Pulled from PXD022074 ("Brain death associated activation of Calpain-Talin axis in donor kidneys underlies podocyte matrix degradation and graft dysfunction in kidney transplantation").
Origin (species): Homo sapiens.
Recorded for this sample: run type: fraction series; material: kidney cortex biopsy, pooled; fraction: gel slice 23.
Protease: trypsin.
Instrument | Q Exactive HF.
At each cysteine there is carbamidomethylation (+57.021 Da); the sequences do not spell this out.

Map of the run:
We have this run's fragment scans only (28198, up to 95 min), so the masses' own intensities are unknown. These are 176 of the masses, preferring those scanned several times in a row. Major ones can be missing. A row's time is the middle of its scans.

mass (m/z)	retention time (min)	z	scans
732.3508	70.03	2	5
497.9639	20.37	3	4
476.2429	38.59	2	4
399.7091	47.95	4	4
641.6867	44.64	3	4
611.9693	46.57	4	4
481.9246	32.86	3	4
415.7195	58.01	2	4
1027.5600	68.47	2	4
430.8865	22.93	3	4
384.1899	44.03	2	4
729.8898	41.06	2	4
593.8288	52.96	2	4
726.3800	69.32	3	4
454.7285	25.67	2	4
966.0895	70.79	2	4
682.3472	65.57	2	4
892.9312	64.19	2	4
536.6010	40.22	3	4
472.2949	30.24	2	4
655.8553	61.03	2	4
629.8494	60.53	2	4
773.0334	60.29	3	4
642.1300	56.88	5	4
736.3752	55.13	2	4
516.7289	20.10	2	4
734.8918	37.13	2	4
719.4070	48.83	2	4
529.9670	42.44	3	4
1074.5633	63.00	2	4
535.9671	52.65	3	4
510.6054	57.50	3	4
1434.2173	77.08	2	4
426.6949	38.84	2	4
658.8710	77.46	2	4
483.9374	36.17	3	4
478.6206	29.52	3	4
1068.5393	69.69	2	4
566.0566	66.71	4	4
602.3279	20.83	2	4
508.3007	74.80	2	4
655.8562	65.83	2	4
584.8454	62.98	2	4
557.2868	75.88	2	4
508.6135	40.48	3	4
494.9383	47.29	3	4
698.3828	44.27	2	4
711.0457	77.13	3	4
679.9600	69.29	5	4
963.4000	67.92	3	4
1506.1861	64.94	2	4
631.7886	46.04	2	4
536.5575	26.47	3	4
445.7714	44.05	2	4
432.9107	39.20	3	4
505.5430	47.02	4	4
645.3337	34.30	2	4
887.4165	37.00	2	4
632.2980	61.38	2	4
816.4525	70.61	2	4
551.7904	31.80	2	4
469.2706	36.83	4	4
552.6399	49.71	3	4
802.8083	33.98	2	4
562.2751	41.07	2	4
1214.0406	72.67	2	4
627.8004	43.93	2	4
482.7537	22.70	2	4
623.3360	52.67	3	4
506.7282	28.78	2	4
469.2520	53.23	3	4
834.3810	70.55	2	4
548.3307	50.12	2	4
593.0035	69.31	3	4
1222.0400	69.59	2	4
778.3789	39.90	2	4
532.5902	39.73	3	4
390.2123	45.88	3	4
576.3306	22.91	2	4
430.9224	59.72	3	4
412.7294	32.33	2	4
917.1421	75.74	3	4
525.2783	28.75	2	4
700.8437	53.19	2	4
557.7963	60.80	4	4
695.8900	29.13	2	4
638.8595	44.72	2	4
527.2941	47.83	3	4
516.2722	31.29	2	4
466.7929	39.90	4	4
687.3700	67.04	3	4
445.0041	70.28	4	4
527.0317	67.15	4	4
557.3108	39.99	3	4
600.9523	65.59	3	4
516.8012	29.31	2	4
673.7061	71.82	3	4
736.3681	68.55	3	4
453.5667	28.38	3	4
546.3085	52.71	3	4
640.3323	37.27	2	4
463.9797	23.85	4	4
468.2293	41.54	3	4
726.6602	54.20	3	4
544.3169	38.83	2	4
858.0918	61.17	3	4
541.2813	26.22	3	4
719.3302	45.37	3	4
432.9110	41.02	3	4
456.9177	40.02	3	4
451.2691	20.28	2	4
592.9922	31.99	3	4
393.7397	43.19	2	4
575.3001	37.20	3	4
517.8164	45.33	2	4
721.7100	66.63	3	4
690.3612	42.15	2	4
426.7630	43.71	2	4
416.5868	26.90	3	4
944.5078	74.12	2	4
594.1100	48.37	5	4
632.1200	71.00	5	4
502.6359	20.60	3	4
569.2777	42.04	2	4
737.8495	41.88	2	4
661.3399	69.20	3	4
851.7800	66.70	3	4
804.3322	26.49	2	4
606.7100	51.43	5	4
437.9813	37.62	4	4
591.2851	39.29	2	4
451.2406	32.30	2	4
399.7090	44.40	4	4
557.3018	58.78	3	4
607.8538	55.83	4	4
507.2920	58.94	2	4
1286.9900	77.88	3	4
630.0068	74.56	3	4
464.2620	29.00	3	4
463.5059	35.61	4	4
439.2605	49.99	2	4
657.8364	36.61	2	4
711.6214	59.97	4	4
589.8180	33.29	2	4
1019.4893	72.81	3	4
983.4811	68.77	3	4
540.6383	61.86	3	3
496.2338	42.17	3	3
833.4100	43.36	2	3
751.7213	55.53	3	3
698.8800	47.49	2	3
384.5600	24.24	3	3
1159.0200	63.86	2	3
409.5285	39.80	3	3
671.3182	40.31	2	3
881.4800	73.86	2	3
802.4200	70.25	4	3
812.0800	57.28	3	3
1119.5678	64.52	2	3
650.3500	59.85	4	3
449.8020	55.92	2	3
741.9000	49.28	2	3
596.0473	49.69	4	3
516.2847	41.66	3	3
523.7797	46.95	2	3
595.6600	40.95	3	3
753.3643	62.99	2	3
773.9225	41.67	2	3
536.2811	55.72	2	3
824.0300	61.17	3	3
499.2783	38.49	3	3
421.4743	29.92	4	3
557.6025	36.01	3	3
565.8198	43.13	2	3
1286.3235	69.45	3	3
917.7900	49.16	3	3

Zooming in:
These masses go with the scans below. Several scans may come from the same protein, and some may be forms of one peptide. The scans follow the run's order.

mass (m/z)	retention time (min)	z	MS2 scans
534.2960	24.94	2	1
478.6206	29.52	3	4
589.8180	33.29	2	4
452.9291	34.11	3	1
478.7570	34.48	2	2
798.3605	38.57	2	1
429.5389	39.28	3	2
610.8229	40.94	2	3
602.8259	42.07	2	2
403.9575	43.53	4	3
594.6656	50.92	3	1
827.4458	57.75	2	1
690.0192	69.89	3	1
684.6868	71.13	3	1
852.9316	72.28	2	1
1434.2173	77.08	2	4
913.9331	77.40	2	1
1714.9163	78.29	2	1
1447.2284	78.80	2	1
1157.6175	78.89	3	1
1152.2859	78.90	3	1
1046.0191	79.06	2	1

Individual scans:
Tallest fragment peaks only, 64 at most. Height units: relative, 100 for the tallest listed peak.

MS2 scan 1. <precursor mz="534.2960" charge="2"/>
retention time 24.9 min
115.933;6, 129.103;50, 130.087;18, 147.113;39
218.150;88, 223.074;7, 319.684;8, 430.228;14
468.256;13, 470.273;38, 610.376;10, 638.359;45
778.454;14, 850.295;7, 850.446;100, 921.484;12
Assignments:
129.10,y1-H2O
130.09,y1-NH3
147.11,y1
218.15,y2
319.68,b6(2+)
430.23,y4
468.26,b4
638.36,b6
850.45,b8
921.48,b9
Assignment: (+26.02)-VRGEVAPDAK, probability 35%
From: Galectin-1 (LGALS1, P09382), if the peptide is right

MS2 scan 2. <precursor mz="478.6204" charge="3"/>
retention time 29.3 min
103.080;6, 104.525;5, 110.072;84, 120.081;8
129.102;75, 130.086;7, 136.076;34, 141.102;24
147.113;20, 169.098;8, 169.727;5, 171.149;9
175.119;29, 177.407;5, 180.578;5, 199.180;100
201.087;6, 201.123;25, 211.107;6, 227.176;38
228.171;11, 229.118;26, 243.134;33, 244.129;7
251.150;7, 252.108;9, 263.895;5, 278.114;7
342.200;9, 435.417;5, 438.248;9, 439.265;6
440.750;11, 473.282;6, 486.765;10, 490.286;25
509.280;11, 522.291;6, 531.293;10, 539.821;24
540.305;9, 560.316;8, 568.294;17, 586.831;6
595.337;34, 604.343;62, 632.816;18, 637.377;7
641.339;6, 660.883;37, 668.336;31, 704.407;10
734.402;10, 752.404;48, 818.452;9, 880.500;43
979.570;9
Assignments:
110.07,immonium H
129.10,y1-H2O
130.09,y1-NH3
147.11,y1
199.18,a2
201.12,int. EV-CO
211.11,int. EV-H2O
227.18,b2
228.17,int. VK
229.12,int. EV
243.13,int. LE
244.13,int. KD
342.20,int. LEV
438.25,y4
440.75,y8(2+)
490.29,y9(2+)
509.28,y5
539.82,y10(2+)
595.34,y11-H2O(2+)
604.34,y11(2+)
637.38,y6
660.88,y12(2+)
734.40,y7-H2O
752.40,y7
880.50,y8
979.57,y9
Assignment: ILEVVKDKAGPHK, probability 99%
From: Cytochrome c oxidase subunit 5A, mitochondrial (COX5A, P20674)

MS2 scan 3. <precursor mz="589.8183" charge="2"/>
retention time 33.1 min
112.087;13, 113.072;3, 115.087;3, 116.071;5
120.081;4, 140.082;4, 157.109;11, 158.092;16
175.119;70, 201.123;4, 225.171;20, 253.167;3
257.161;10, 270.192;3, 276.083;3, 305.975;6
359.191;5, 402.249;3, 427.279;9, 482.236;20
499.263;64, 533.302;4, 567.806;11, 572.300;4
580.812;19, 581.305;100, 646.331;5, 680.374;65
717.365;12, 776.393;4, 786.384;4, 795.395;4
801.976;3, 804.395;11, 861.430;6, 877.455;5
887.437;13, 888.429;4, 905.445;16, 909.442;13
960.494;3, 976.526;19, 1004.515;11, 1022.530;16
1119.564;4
Assignments:
112.09,immonium R-NH3
120.08,immonium F
157.11,y1-H2O
158.09,y1-NH3
175.12,y1
201.12,int. TV
253.17,b2-NH3
257.16,y2-NH3
270.19,b2
359.19,b6(2+)
482.24,b4-NH3
499.26,b4
533.30,y5
580.81,precursor-H2O(2+)
581.31,precursor-NH3(2+)
646.33,b5
680.37,y6
717.37,b6
786.38,b7-H2O
795.40,y7
804.40,b7
877.46,a8
887.44,b8-H2O
888.43,b8-NH3
905.45,b8
909.44,y8
976.53,a9
1004.52,b9
1022.53,y9
Assignment: RLNDFASTVR, probability 99%
From: Cytochrome c oxidase subunit 5A, mitochondrial (COX5A, P20674)

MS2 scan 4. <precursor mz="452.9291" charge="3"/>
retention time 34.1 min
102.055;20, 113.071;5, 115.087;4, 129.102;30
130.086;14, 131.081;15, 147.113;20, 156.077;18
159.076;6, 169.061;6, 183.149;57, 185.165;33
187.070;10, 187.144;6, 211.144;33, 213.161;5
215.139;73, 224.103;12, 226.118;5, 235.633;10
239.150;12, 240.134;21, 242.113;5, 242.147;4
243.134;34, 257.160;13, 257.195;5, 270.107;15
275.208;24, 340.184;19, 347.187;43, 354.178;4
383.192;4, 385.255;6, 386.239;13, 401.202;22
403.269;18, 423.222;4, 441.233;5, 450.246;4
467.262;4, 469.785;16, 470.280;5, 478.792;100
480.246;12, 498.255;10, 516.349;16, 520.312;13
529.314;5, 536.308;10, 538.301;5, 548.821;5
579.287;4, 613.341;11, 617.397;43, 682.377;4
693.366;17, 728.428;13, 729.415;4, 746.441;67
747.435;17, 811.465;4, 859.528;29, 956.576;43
Assignments:
102.06,immonium E
129.10,y1-H2O
130.09,y1-NH3
131.08,int. GT-CO
147.11,y1
159.08,int. GT
169.06,int. EG-H2O
183.15,int. PL-CO
187.07,int. EG
211.14,int. PL
215.14,a2
243.13,b2
257.16,int. QK
257.20,y2-H2O
275.21,y2
340.18,int. PLE
383.19,b4-H2O
385.26,y3-H2O
386.24,y3-NH3
401.20,b4
403.27,y3
441.23,int. TPLE
469.79,y8-H2O(2+)
470.28,y8-NH3(2+)
478.79,y8(2+)
480.25,b5-H2O
498.26,b5
516.35,y4
520.31,y9-H2O(2+)
529.31,y9(2+)
548.82,y10-H2O(2+)
613.34,y11-H2O(2+)
617.40,y5
682.38,int. PLETIQ
728.43,y6-H2O
729.42,y6-NH3
746.44,y6
859.53,y7
956.58,y8
Assignment: IEGTPLETIQKK, probability 99%
From: NADH dehydrogenase [ubiquinone] 1 beta subcomplex subunit 3 (NDUFB3, O43676)

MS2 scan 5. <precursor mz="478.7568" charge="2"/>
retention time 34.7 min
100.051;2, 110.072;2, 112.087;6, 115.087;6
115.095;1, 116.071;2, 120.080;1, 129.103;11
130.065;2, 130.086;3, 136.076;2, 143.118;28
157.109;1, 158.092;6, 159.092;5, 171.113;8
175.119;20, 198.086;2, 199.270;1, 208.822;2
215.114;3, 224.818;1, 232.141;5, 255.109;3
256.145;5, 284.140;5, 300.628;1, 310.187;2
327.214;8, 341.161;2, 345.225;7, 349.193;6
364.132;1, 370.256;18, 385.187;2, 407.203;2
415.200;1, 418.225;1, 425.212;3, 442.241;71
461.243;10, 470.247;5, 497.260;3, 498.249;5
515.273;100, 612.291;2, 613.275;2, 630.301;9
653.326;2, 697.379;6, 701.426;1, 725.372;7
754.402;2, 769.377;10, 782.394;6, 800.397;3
Assignments:
112.09,immonium R-NH3
143.12,a2
157.11,y1-H2O
158.09,y1-NH3
159.09,immonium W
171.11,b2
175.12,y1
215.11,y2-NH3
232.14,y2
256.15,int. PW-CO
284.14,int. PW
310.19,b3-NH3
327.21,b3
341.16,int. PWG
385.19,y6-NH3(2+)
418.23,y3
425.21,b4-NH3
442.24,b4
470.25,precursor-NH3(2+)
497.26,y4-H2O
498.25,y4-NH3
515.27,y4
612.29,y5-H2O
613.28,y5-NH3
630.30,y5
697.38,a6
725.37,b6
754.40,a7
769.38,y6-NH3
782.39,b7
Assignment: GLRDPWGR, probability 99%
From: NADH dehydrogenase [ubiquinone] 1 beta subcomplex subunit 3 (NDUFB3, O43676)

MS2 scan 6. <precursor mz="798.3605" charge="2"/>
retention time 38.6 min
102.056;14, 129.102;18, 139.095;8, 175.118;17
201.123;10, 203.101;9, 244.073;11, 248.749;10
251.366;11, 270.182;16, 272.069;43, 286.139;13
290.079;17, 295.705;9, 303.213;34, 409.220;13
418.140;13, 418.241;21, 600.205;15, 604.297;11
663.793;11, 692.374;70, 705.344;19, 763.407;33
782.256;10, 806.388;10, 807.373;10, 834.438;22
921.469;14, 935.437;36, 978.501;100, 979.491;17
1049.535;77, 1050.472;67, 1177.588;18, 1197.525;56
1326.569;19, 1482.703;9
Assignments:
102.06,a1
175.12,y1
272.07,b2-H2O
290.08,b2
409.22,y3
418.14,int. CEQ
600.21,b5-H2O
692.37,y6
763.41,y7
834.44,y8
921.47,y9
978.50,y10
1049.54,y11
1177.59,y12
Assignment: ECEQAGSAAPSVFSR, probability 99%
From: Musculoskeletal embryonic nuclear protein 1 (MUSTN1, Q8IVN3)
Probably mixed in: LGVEFDETTADDRK, charge 2, m/z 798.38; its peaks: b3 270.18, y2 303.21, y3 418.24, y8 935.44, y9 1050.47, y11 1326.57

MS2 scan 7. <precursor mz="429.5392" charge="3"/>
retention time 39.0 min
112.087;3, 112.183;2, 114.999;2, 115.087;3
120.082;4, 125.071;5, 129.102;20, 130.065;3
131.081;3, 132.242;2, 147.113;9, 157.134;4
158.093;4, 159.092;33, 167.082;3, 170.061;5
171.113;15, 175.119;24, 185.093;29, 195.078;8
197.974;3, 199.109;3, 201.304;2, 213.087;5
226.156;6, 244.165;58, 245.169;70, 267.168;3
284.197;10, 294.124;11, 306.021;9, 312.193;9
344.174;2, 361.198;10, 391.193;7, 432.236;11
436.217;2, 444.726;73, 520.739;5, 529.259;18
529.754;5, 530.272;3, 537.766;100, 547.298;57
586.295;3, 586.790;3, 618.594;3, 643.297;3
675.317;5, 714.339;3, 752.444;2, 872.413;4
Assignments:
112.09,immonium R-NH3
158.09,y1-NH3
159.09,immonium W
175.12,y1
185.09,a2
195.08,b2-H2O
213.09,b2
344.17,y2-NH3
361.20,y2
432.24,y3
436.22,y7-NH3(2+)
444.73,y7(2+)
537.77,y8(2+)
586.30,y9(2+)
675.32,y5
Assignment: DPWGRNEAWR, probability 99%
From: NADH dehydrogenase [ubiquinone] 1 beta subcomplex subunit 3 (NDUFB3, O43676)

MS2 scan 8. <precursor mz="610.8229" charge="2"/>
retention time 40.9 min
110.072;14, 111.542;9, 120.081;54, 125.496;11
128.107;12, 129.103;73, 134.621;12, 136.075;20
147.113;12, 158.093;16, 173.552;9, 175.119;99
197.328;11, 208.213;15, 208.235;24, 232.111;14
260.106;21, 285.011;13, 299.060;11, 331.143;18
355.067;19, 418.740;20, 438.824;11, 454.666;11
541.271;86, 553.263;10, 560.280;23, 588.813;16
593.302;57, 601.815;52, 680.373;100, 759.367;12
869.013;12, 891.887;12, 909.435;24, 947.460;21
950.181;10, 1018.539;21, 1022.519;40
Compared with scan 3, this peptide measures about 42.01 Da heavier. The peaks in common include scan 3's y1, y6, y8 and y9. Moved by the same mass: that scan's b4 to 541.27, b6 to 759.37, b8 to 947.46.
Assignments:
120.08,immonium F
158.09,y1-NH3
175.12,y1
541.27,b4
601.82,precursor-H2O(2+)
680.37,y6
759.37,b6
909.44,y8
947.46,b8
1022.52,y9
Assignment: (+42.01)-RLNDFASTVR, probability 85%
From: Cytochrome c oxidase subunit 5A, mitochondrial (COX5A, P20674)

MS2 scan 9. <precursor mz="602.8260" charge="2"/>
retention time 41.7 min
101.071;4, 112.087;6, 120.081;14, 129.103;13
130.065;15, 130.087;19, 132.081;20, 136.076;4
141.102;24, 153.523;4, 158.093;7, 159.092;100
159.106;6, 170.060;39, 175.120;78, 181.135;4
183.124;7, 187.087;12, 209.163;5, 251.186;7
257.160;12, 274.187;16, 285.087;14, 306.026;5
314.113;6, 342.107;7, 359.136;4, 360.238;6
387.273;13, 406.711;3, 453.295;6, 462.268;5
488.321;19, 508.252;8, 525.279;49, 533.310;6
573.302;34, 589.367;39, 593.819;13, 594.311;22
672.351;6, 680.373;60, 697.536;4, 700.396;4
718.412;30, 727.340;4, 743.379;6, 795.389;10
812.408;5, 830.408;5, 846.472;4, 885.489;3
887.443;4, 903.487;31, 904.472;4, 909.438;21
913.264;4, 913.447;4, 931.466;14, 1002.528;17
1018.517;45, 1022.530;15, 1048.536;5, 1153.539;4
Against scan 3, this peptide measures about 26.02 Da heavier. Shared peaks include scan 3's y1, y5, y6, y7, y8 and y9. Shifted by that mass: scan 3's b4 to 525.28, b5 to 672.35, b6 to 743.38, b7 to 830.41, b8 to 931.47.
Assignments:
112.09,immonium R-NH3
120.08,immonium F
158.09,y1-NH3
175.12,y1
183.12,b1
257.16,y2-NH3
274.19,y2
406.71,b7-H2O(2+)
462.27,y4
508.25,b4-NH3
525.28,b4
533.31,y5
593.82,precursor-H2O(2+)
594.31,precursor-NH3(2+)
672.35,b5
680.37,y6
743.38,b6
795.39,y7
812.41,b7-H2O
830.41,b7
909.44,y8
913.45,b8-H2O
931.47,b8
1022.53,y9
Assignment: (+26.02)-RLNDFASTVR, probability 90%
From: Cytochrome c oxidase subunit 5A, mitochondrial (COX5A, P20674)

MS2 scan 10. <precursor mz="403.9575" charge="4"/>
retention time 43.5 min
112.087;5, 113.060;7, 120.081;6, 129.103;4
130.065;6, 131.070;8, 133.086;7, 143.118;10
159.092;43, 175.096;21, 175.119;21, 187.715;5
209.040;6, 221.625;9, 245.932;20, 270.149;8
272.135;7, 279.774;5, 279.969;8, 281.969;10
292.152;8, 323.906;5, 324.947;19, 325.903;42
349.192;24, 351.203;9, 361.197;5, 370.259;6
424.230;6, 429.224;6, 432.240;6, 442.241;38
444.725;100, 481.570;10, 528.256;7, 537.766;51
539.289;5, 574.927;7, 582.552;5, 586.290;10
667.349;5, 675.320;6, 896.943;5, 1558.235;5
Relative to scan 7, the neutral mass is about 326.21 Da heavier. Shared peaks include that scan's y1, y2, y3, y5, y7(2+), y8(2+) and y9(2+). Moved by the same mass: scan 7's b2 to 539.29 (b5 here).
Assignments:
112.09,immonium R-NH3
143.12,a2
159.09,immonium W
175.12,y1
221.63,b4(2+)
270.15,b5(2+)
272.14,y4-H2O(2+)
361.20,y2
424.23,b4-H2O
432.24,y3
442.24,b4
444.73,y7(2+)
481.57,y11(3+)
537.77,y8(2+)
539.29,b5
586.29,y9(2+)
675.32,y5
Assignment: GLRDPWGRNEAWR, probability 99%
From: NADH dehydrogenase [ubiquinone] 1 beta subcomplex subunit 3 (NDUFB3, O43676)

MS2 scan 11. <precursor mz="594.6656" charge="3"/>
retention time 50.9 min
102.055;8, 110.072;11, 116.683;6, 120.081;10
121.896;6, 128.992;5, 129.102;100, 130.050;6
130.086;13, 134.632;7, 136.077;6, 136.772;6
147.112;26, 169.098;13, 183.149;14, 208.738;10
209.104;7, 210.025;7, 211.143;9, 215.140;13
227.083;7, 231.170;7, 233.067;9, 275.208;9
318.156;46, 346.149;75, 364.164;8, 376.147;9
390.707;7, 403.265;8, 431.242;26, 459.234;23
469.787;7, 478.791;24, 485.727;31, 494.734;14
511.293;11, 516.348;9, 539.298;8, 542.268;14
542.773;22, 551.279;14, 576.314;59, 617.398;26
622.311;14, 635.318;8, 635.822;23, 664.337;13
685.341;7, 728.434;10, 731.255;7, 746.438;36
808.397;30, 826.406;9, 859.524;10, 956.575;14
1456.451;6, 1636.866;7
Compared with scan 4, the neutral mass is about 425.21 Da heavier. The peaks in common include scan 4's y2, y3, y4, y5, y6, y7, y8 and y8(2+). Moved by the same mass: that scan's b4 to 826.41 (b7 here).
Assignments:
102.06,immonium E
129.10,y1-H2O
130.09,y1-NH3
147.11,y1
275.21,y2
403.27,y3
469.79,y8-H2O(2+)
478.79,y8(2+)
516.35,y4
539.30,b4
617.40,y5
728.43,y6-H2O
746.44,y6
808.40,b7-H2O
826.41,b7
859.52,y7
956.58,y8
Assignment: (-17.03)-QWKIEGTPLETIQKK, probability 99%
From: NADH dehydrogenase [ubiquinone] 1 beta subcomplex subunit 3 (NDUFB3, O43676)

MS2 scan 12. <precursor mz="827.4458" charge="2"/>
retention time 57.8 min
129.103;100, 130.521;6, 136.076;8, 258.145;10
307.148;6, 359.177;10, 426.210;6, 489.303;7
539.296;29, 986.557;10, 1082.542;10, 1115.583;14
Assignments:
129.10,y1-H2O
258.15,y2-NH3
426.21,b3
489.30,y4
539.30,b4
986.56,y9
1115.58,y10
Assignment: (-17.03)-QWKIEGTPLETIQK, probability 90%
From: NADH dehydrogenase [ubiquinone] 1 beta subcomplex subunit 3 (NDUFB3, O43676)

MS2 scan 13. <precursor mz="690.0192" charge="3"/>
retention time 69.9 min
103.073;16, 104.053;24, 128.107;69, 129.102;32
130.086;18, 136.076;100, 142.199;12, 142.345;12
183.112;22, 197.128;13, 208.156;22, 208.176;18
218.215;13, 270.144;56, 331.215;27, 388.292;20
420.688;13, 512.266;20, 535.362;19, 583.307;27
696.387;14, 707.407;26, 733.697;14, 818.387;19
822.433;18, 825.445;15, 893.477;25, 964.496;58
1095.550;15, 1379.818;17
Assignments:
104.05,immonium M
128.11,a1
129.10,y1-H2O
130.09,y1-NH3
136.08,immonium Y
270.14,b2
388.29,y3
512.27,b4
535.36,y4
583.31,b5
696.39,b6
707.41,y6
822.43,y7
893.48,y8
964.50,y9
1095.55,y10
Assignment: (+42.01)-LNLEAINYMAADGDFKIK, probability 90%
From: Galectin-1 (LGALS1, P09382)

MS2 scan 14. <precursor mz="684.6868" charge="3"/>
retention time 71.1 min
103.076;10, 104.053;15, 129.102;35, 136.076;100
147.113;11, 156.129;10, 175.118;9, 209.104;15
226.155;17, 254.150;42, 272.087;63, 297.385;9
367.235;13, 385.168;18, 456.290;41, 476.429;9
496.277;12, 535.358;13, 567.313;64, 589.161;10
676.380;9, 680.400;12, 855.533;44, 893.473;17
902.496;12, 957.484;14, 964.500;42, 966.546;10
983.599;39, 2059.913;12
Relative to scan 13, the neutral mass is about 16.00 Da lighter. The peaks in common include scan 13's y4, y8 and y9. Shifted by that mass: that scan's b2 to 254.15, b4 to 496.28, b5 to 567.31, b6 to 680.40.
Assignments:
104.05,immonium M
129.10,y1-H2O
136.08,immonium Y
147.11,y1
226.16,a2
254.15,b2
367.24,b3
496.28,b4
535.36,y4
567.31,b5
680.40,b6
893.47,y8
964.50,y9
Assignment: (+26.02)-LNLEAINYMAADGDFKIK, probability 90%
From: Galectin-1 (LGALS1, P09382)

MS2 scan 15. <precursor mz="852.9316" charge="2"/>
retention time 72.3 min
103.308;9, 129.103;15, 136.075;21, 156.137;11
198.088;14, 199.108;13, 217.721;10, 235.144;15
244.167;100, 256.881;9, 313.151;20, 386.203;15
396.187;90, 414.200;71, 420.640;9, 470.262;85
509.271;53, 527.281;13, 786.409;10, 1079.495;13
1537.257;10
Assignments:
129.10,y1-H2O
136.08,immonium Y
199.11,b2
244.17,y2
313.15,b3
386.20,a4
396.19,b4-H2O
414.20,b4
470.26,y4
509.27,b5-H2O
527.28,b5
1079.50,y9
Assignment: (+27.99)-GINTLVTYDMVPEPK, probability 90%
From: Cytochrome c oxidase subunit 5A, mitochondrial (COX5A, P20674)

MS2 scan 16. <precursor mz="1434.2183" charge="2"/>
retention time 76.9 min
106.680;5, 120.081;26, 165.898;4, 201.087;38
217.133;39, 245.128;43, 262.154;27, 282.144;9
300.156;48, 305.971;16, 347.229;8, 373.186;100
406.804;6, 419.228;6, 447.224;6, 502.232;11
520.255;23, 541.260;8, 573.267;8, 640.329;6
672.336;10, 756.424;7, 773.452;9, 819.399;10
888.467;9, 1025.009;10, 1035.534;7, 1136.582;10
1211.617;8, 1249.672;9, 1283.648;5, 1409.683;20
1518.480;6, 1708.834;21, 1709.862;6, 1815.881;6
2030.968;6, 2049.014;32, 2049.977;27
Assignments:
120.08,immonium F
201.09,b2
217.13,int. FP-CO
245.13,int. FP
282.14,b3-H2O
300.16,b3
347.23,y3
373.19,int. PFQ
419.23,a4
447.22,b4
502.23,int. EVCI
520.26,int. FPFQ
541.26,int. PGSVAE
756.42,y7-NH3
773.45,y7
819.40,b7
888.47,y8
1025.01,y19(2+)
1035.53,y9
1136.58,y10
1249.67,y11
1409.68,y12
1708.83,y15
1815.88,b17-NH3
2030.97,y19-H2O
2049.01,y19
Assignment: EAVFPFQPGSVAEVCITFDQANLTVK, probability 90%
From: Galectin-1 (LGALS1, P09382)

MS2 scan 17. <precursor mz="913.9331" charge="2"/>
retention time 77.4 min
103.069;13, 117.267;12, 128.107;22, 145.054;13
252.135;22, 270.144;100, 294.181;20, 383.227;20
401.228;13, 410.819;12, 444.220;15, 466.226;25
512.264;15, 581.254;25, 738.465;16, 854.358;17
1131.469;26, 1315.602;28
Relative to scan 13, the neutral mass is about 241.18 Da lighter. Shared peaks include that scan's b2 and b4. Shifted by that mass: scan 13's y4 to 294.18 (y2 here), y6 to 466.23 (y4 here), y7 to 581.25 (y5 here), y10 to 854.36 (y8 here).
Assignments:
128.11,a1
252.14,b2-H2O
270.14,b2
294.18,y2
383.23,b3
466.23,y4
512.26,b4
581.25,y5
854.36,y8
1131.47,y10
1315.60,y12
Assignment: (+42.01)-LNLEAINYMAADGDFK, probability 85%
From: Galectin-1 (LGALS1, P09382)

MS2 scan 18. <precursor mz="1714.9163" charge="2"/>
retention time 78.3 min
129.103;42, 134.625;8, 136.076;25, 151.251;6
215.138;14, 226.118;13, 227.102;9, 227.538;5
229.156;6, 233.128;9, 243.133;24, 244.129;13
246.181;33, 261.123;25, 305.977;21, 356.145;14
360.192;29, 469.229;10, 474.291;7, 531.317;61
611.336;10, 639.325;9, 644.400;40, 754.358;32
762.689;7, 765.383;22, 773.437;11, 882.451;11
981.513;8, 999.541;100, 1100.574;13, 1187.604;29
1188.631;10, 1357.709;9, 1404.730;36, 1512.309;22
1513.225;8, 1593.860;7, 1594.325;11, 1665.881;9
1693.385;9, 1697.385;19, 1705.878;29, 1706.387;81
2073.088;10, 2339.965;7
Assignments:
136.08,immonium Y
215.14,a2
227.10,int. PE
229.16,y2-NH3
233.13,int. YP-CO
243.13,b2
244.13,int. DK
246.18,y2
261.12,int. YP
356.15,int. PEE
360.19,int. PYV
469.23,int. PEEL
474.29,y4
531.32,y5
644.40,y6
765.38,b6
773.44,y7
981.51,y9-H2O
999.54,y9
1100.57,y10
1187.60,y11
1357.71,y13
1404.73,b11
1512.31,y27(2+)
1593.86,y28(2+)
1705.88,precursor-H2O(2+)
1706.39,precursor-NH3(2+)
Assignment: EIYPYVIQELRPTLNELGISTPEELGLDKV, probability 90%
From: Cytochrome c oxidase subunit 5A, mitochondrial (COX5A, P20674)

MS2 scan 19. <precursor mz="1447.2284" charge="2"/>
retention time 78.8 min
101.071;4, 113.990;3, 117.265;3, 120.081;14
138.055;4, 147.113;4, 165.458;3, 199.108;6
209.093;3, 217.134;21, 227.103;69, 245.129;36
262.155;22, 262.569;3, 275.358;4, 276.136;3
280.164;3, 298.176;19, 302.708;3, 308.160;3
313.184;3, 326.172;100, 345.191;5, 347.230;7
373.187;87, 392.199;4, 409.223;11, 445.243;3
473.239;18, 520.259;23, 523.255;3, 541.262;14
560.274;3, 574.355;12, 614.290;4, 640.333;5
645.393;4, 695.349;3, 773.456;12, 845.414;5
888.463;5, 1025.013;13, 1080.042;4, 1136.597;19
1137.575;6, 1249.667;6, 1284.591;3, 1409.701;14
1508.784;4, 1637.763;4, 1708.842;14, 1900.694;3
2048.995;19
Against scan 16, this peptide measures about 26.02 Da heavier. The peaks in common include scan 16's y7, y8, y10, y11, y12, y15, y19 and y19(2+). Shifted by that mass: that scan's b2 to 227.10, b3 to 326.17, b4 to 473.24, b7 to 845.41.
Assignments:
101.07,immonium Q
120.08,immonium F
147.11,y1
199.11,a2
209.09,b2-H2O
217.13,int. FP-CO
227.10,b2
245.13,int. FP
276.14,int. FQ
298.18,a3
308.16,b3-H2O
326.17,b3
347.23,y3
373.19,int. PFQ
392.20,int. FPF
445.24,a4
473.24,b4
541.26,int. PGSVAE
574.36,y5
614.29,int. PFQPGS
645.39,y6
773.46,y7
845.41,b7
888.46,y8
1025.01,y19(2+)
1080.04,y20-H2O(2+)
1136.60,y10
1249.67,y11
1409.70,y12
1508.78,y13
1708.84,y15
2049.00,y19
Assignment: (+26.02)-EAVFPFQPGSVAEVCITFDQANLTVK, probability 90%
From: Galectin-1 (LGALS1, P09382)

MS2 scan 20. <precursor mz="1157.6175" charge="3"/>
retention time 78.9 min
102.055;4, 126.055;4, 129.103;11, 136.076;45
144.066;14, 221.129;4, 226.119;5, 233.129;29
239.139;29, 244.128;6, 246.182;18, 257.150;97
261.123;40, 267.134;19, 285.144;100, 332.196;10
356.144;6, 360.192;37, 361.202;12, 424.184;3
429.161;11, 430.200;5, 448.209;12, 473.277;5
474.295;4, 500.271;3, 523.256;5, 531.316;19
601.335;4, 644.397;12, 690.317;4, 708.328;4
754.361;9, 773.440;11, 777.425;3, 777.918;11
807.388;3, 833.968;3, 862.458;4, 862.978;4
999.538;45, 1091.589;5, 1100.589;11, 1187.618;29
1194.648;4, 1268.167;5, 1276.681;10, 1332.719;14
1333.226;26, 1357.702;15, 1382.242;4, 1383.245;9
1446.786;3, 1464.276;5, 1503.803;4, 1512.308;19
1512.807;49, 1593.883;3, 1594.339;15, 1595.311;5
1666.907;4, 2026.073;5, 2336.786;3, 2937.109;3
Against scan 18, the neutral mass is about 42.01 Da heavier. Shared peaks include scan 18's y5, y6, y7, y9, y10, y11, y13 and y27(2+). Shifted by that mass: scan 18's b2 to 285.14, b6 to 807.39.
Assignments:
102.06,immonium E
136.08,immonium Y
144.07,a1
233.13,int. YP-CO
244.13,int. DK
246.18,y2
257.15,a2
261.12,int. YP
267.13,b2-H2O
285.14,b2
356.14,int. PEE
360.19,int. PYV
361.20,y3
424.18,int. YPY
430.20,b3-H2O
448.21,b3
473.28,int. PYVI
474.30,y4
500.27,y9(2+)
523.26,int. YPYV
531.32,y5
601.34,int. PYVIQ
644.40,y6
690.32,b5-H2O
708.33,b5
773.44,y7
807.39,b6
999.54,y9
1100.59,y10
1187.62,y11
1276.68,b22-NH3(2+)
1332.72,y24(2+)
1333.23,y24(2+)+i
1357.70,y13
1382.24,y25(2+)
1446.79,b11
1503.80,y27-NH3(2+)
1512.31,y27(2+)
1512.81,y27(2+)+i
Assignment: (+42.01)-EIYPYVIQELRPTLNELGISTPEELGLDKV, probability 80%
From: Cytochrome c oxidase subunit 5A, mitochondrial (COX5A, P20674), if the peptide is right

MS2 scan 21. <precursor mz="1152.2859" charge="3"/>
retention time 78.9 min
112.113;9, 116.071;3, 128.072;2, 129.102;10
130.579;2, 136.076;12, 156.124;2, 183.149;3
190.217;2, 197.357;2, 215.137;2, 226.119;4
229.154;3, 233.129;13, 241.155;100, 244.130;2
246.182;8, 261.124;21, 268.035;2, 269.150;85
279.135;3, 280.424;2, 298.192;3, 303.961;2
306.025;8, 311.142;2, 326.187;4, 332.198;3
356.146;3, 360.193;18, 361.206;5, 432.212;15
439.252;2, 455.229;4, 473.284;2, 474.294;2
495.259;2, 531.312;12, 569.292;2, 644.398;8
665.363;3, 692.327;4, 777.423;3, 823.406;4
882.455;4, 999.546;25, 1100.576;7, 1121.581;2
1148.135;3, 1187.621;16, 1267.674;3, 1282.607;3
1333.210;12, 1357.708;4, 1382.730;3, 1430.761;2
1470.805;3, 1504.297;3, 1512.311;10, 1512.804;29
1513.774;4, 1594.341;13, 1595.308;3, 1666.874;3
Assignments:
128.07,a1
136.08,immonium Y
215.14,int. TL
229.15,y2-NH3
233.13,int. YP-CO
241.16,a2
244.13,int. DK
246.18,y2
261.12,int. YP
269.15,b2
356.15,int. PEE
360.19,int. PYV
361.21,y3
432.21,b3
474.29,y4
531.31,y5
644.40,y6
692.33,b5
999.55,y9
1100.58,y10
1187.62,y11
1267.67,y23-NH3(2+)
1333.21,b23-NH3(2+)
1357.71,y13
1430.76,b11
1470.81,y14
1512.31,y27(2+)
1512.80,y27(2+)+i
Assignment: (+26.02)-EIYPYVIQELRPTLNELGISTPEELGLDKV, probability 40%
From: Cytochrome c oxidase subunit 5A, mitochondrial (COX5A, P20674), if the peptide is right

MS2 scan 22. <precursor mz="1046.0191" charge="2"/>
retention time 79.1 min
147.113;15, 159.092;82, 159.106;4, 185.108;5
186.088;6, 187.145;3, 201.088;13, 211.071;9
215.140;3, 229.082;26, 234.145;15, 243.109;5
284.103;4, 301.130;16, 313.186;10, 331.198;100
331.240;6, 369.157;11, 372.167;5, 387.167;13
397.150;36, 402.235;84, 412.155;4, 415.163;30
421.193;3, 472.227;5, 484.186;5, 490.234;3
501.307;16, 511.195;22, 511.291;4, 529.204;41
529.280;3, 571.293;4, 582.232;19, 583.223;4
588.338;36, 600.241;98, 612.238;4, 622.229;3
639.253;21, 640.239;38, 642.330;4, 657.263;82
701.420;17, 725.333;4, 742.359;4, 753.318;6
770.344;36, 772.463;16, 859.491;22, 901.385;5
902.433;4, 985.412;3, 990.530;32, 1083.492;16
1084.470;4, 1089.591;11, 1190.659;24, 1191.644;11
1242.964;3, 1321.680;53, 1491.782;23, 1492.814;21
Assignments:
147.11,y1
159.09,immonium W
186.09,int. NA
201.09,a2
211.07,b2-H2O
229.08,b2
234.15,y2
243.11,int. NAG
301.13,int. WN
313.19,y3-H2O
331.20,y3
372.17,int. WNA
387.17,a3
397.15,b3-H2O
402.24,y4
415.16,b3
501.31,y5
511.20,b4-H2O
529.20,b4
582.23,b5-H2O
583.22,b5-NH3
588.34,y6
600.24,b5
639.25,b6-H2O
640.24,b6-NH3
657.26,b6
701.42,y7
753.32,b7-NH3
770.34,b7
772.46,y8
859.49,y9
901.39,b8
985.41,b9-NH3
990.53,y10
1083.49,b10-H2O
1084.47,b10-NH3
1089.59,y11
1190.66,y12
1321.68,y13
1491.78,y15
Assignment: (+26.02)-DSWNAGIMTVMSALSVAPSK, probability 75%
From: MICOS complex subunit MIC13 (MICOS13, Q5XKP0), if the peptide is right

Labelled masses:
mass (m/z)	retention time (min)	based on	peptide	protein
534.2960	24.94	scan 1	(+26.02)-VRGEVAPDAK (only a guess)	LGALS1, if the peptide is right
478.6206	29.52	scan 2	ILEVVKDKAGPHK	COX5A
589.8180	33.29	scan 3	RLNDFASTVR	COX5A
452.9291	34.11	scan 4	IEGTPLETIQKK	NDUFB3
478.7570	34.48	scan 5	GLRDPWGR	NDUFB3
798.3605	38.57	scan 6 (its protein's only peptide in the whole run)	ECEQAGSAAPSVFSR	MUSTN1 (rests on one peptide)
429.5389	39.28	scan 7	DPWGRNEAWR	NDUFB3
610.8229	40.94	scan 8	(+42.01)-RLNDFASTVR	COX5A
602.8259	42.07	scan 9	(+26.02)-RLNDFASTVR	COX5A
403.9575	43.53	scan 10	GLRDPWGRNEAWR	NDUFB3
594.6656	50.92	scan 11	(-17.03)-QWKIEGTPLETIQKK	NDUFB3
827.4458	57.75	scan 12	(-17.03)-QWKIEGTPLETIQK	NDUFB3
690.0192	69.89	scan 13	(+42.01)-LNLEAINYMAADGDFKIK	LGALS1
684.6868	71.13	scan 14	(+26.02)-LNLEAINYMAADGDFKIK	LGALS1
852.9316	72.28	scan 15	(+27.99)-GINTLVTYDMVPEPK	COX5A
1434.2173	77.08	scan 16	EAVFPFQPGSVAEVCITFDQANLTVK	LGALS1
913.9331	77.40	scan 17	(+42.01)-LNLEAINYMAADGDFK	LGALS1
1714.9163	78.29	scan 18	EIYPYVIQELRPTLNELGISTPEELGLDKV	COX5A
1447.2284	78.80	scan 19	(+26.02)-EAVFPFQPGSVAEVCITFDQANLTVK	LGALS1
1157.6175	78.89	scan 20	(+42.01)-EIYPYVIQELRPTLNELGISTPEELGLDKV (uncertain)	COX5A, if the peptide is right
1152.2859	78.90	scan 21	(+26.02)-EIYPYVIQELRPTLNELGISTPEELGLDKV (only a guess)	COX5A, if the peptide is right
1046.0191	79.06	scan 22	(+26.02)-DSWNAGIMTVMSALSVAPSK (uncertain)	MICOS13, if the peptide is right

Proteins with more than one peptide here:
- Scans 2, 3, 8, 9, 15 and 18: 4 peptides of Cytochrome c oxidase subunit 5A, mitochondrial (COX5A, P20674). These scans cover residues 73-87 and 98-150 of its 150 residues. Scans 20 and 21 may belong here too.
- Scans 4, 5, 7, 10, 11 and 12: 6 peptides of NADH dehydrogenase [ubiquinone] 1 beta subcomplex subunit 3 (NDUFB3, O43676). These scans cover residues 21-35 and 40-52 of its 98 residues.
- Scans 13, 14, 16, 17 and 19: 3 peptides of Galectin-1 (LGALS1, P09382). These scans cover residues 75-100 and 113-130 of its 135 residues. Scan 1 may belong here too.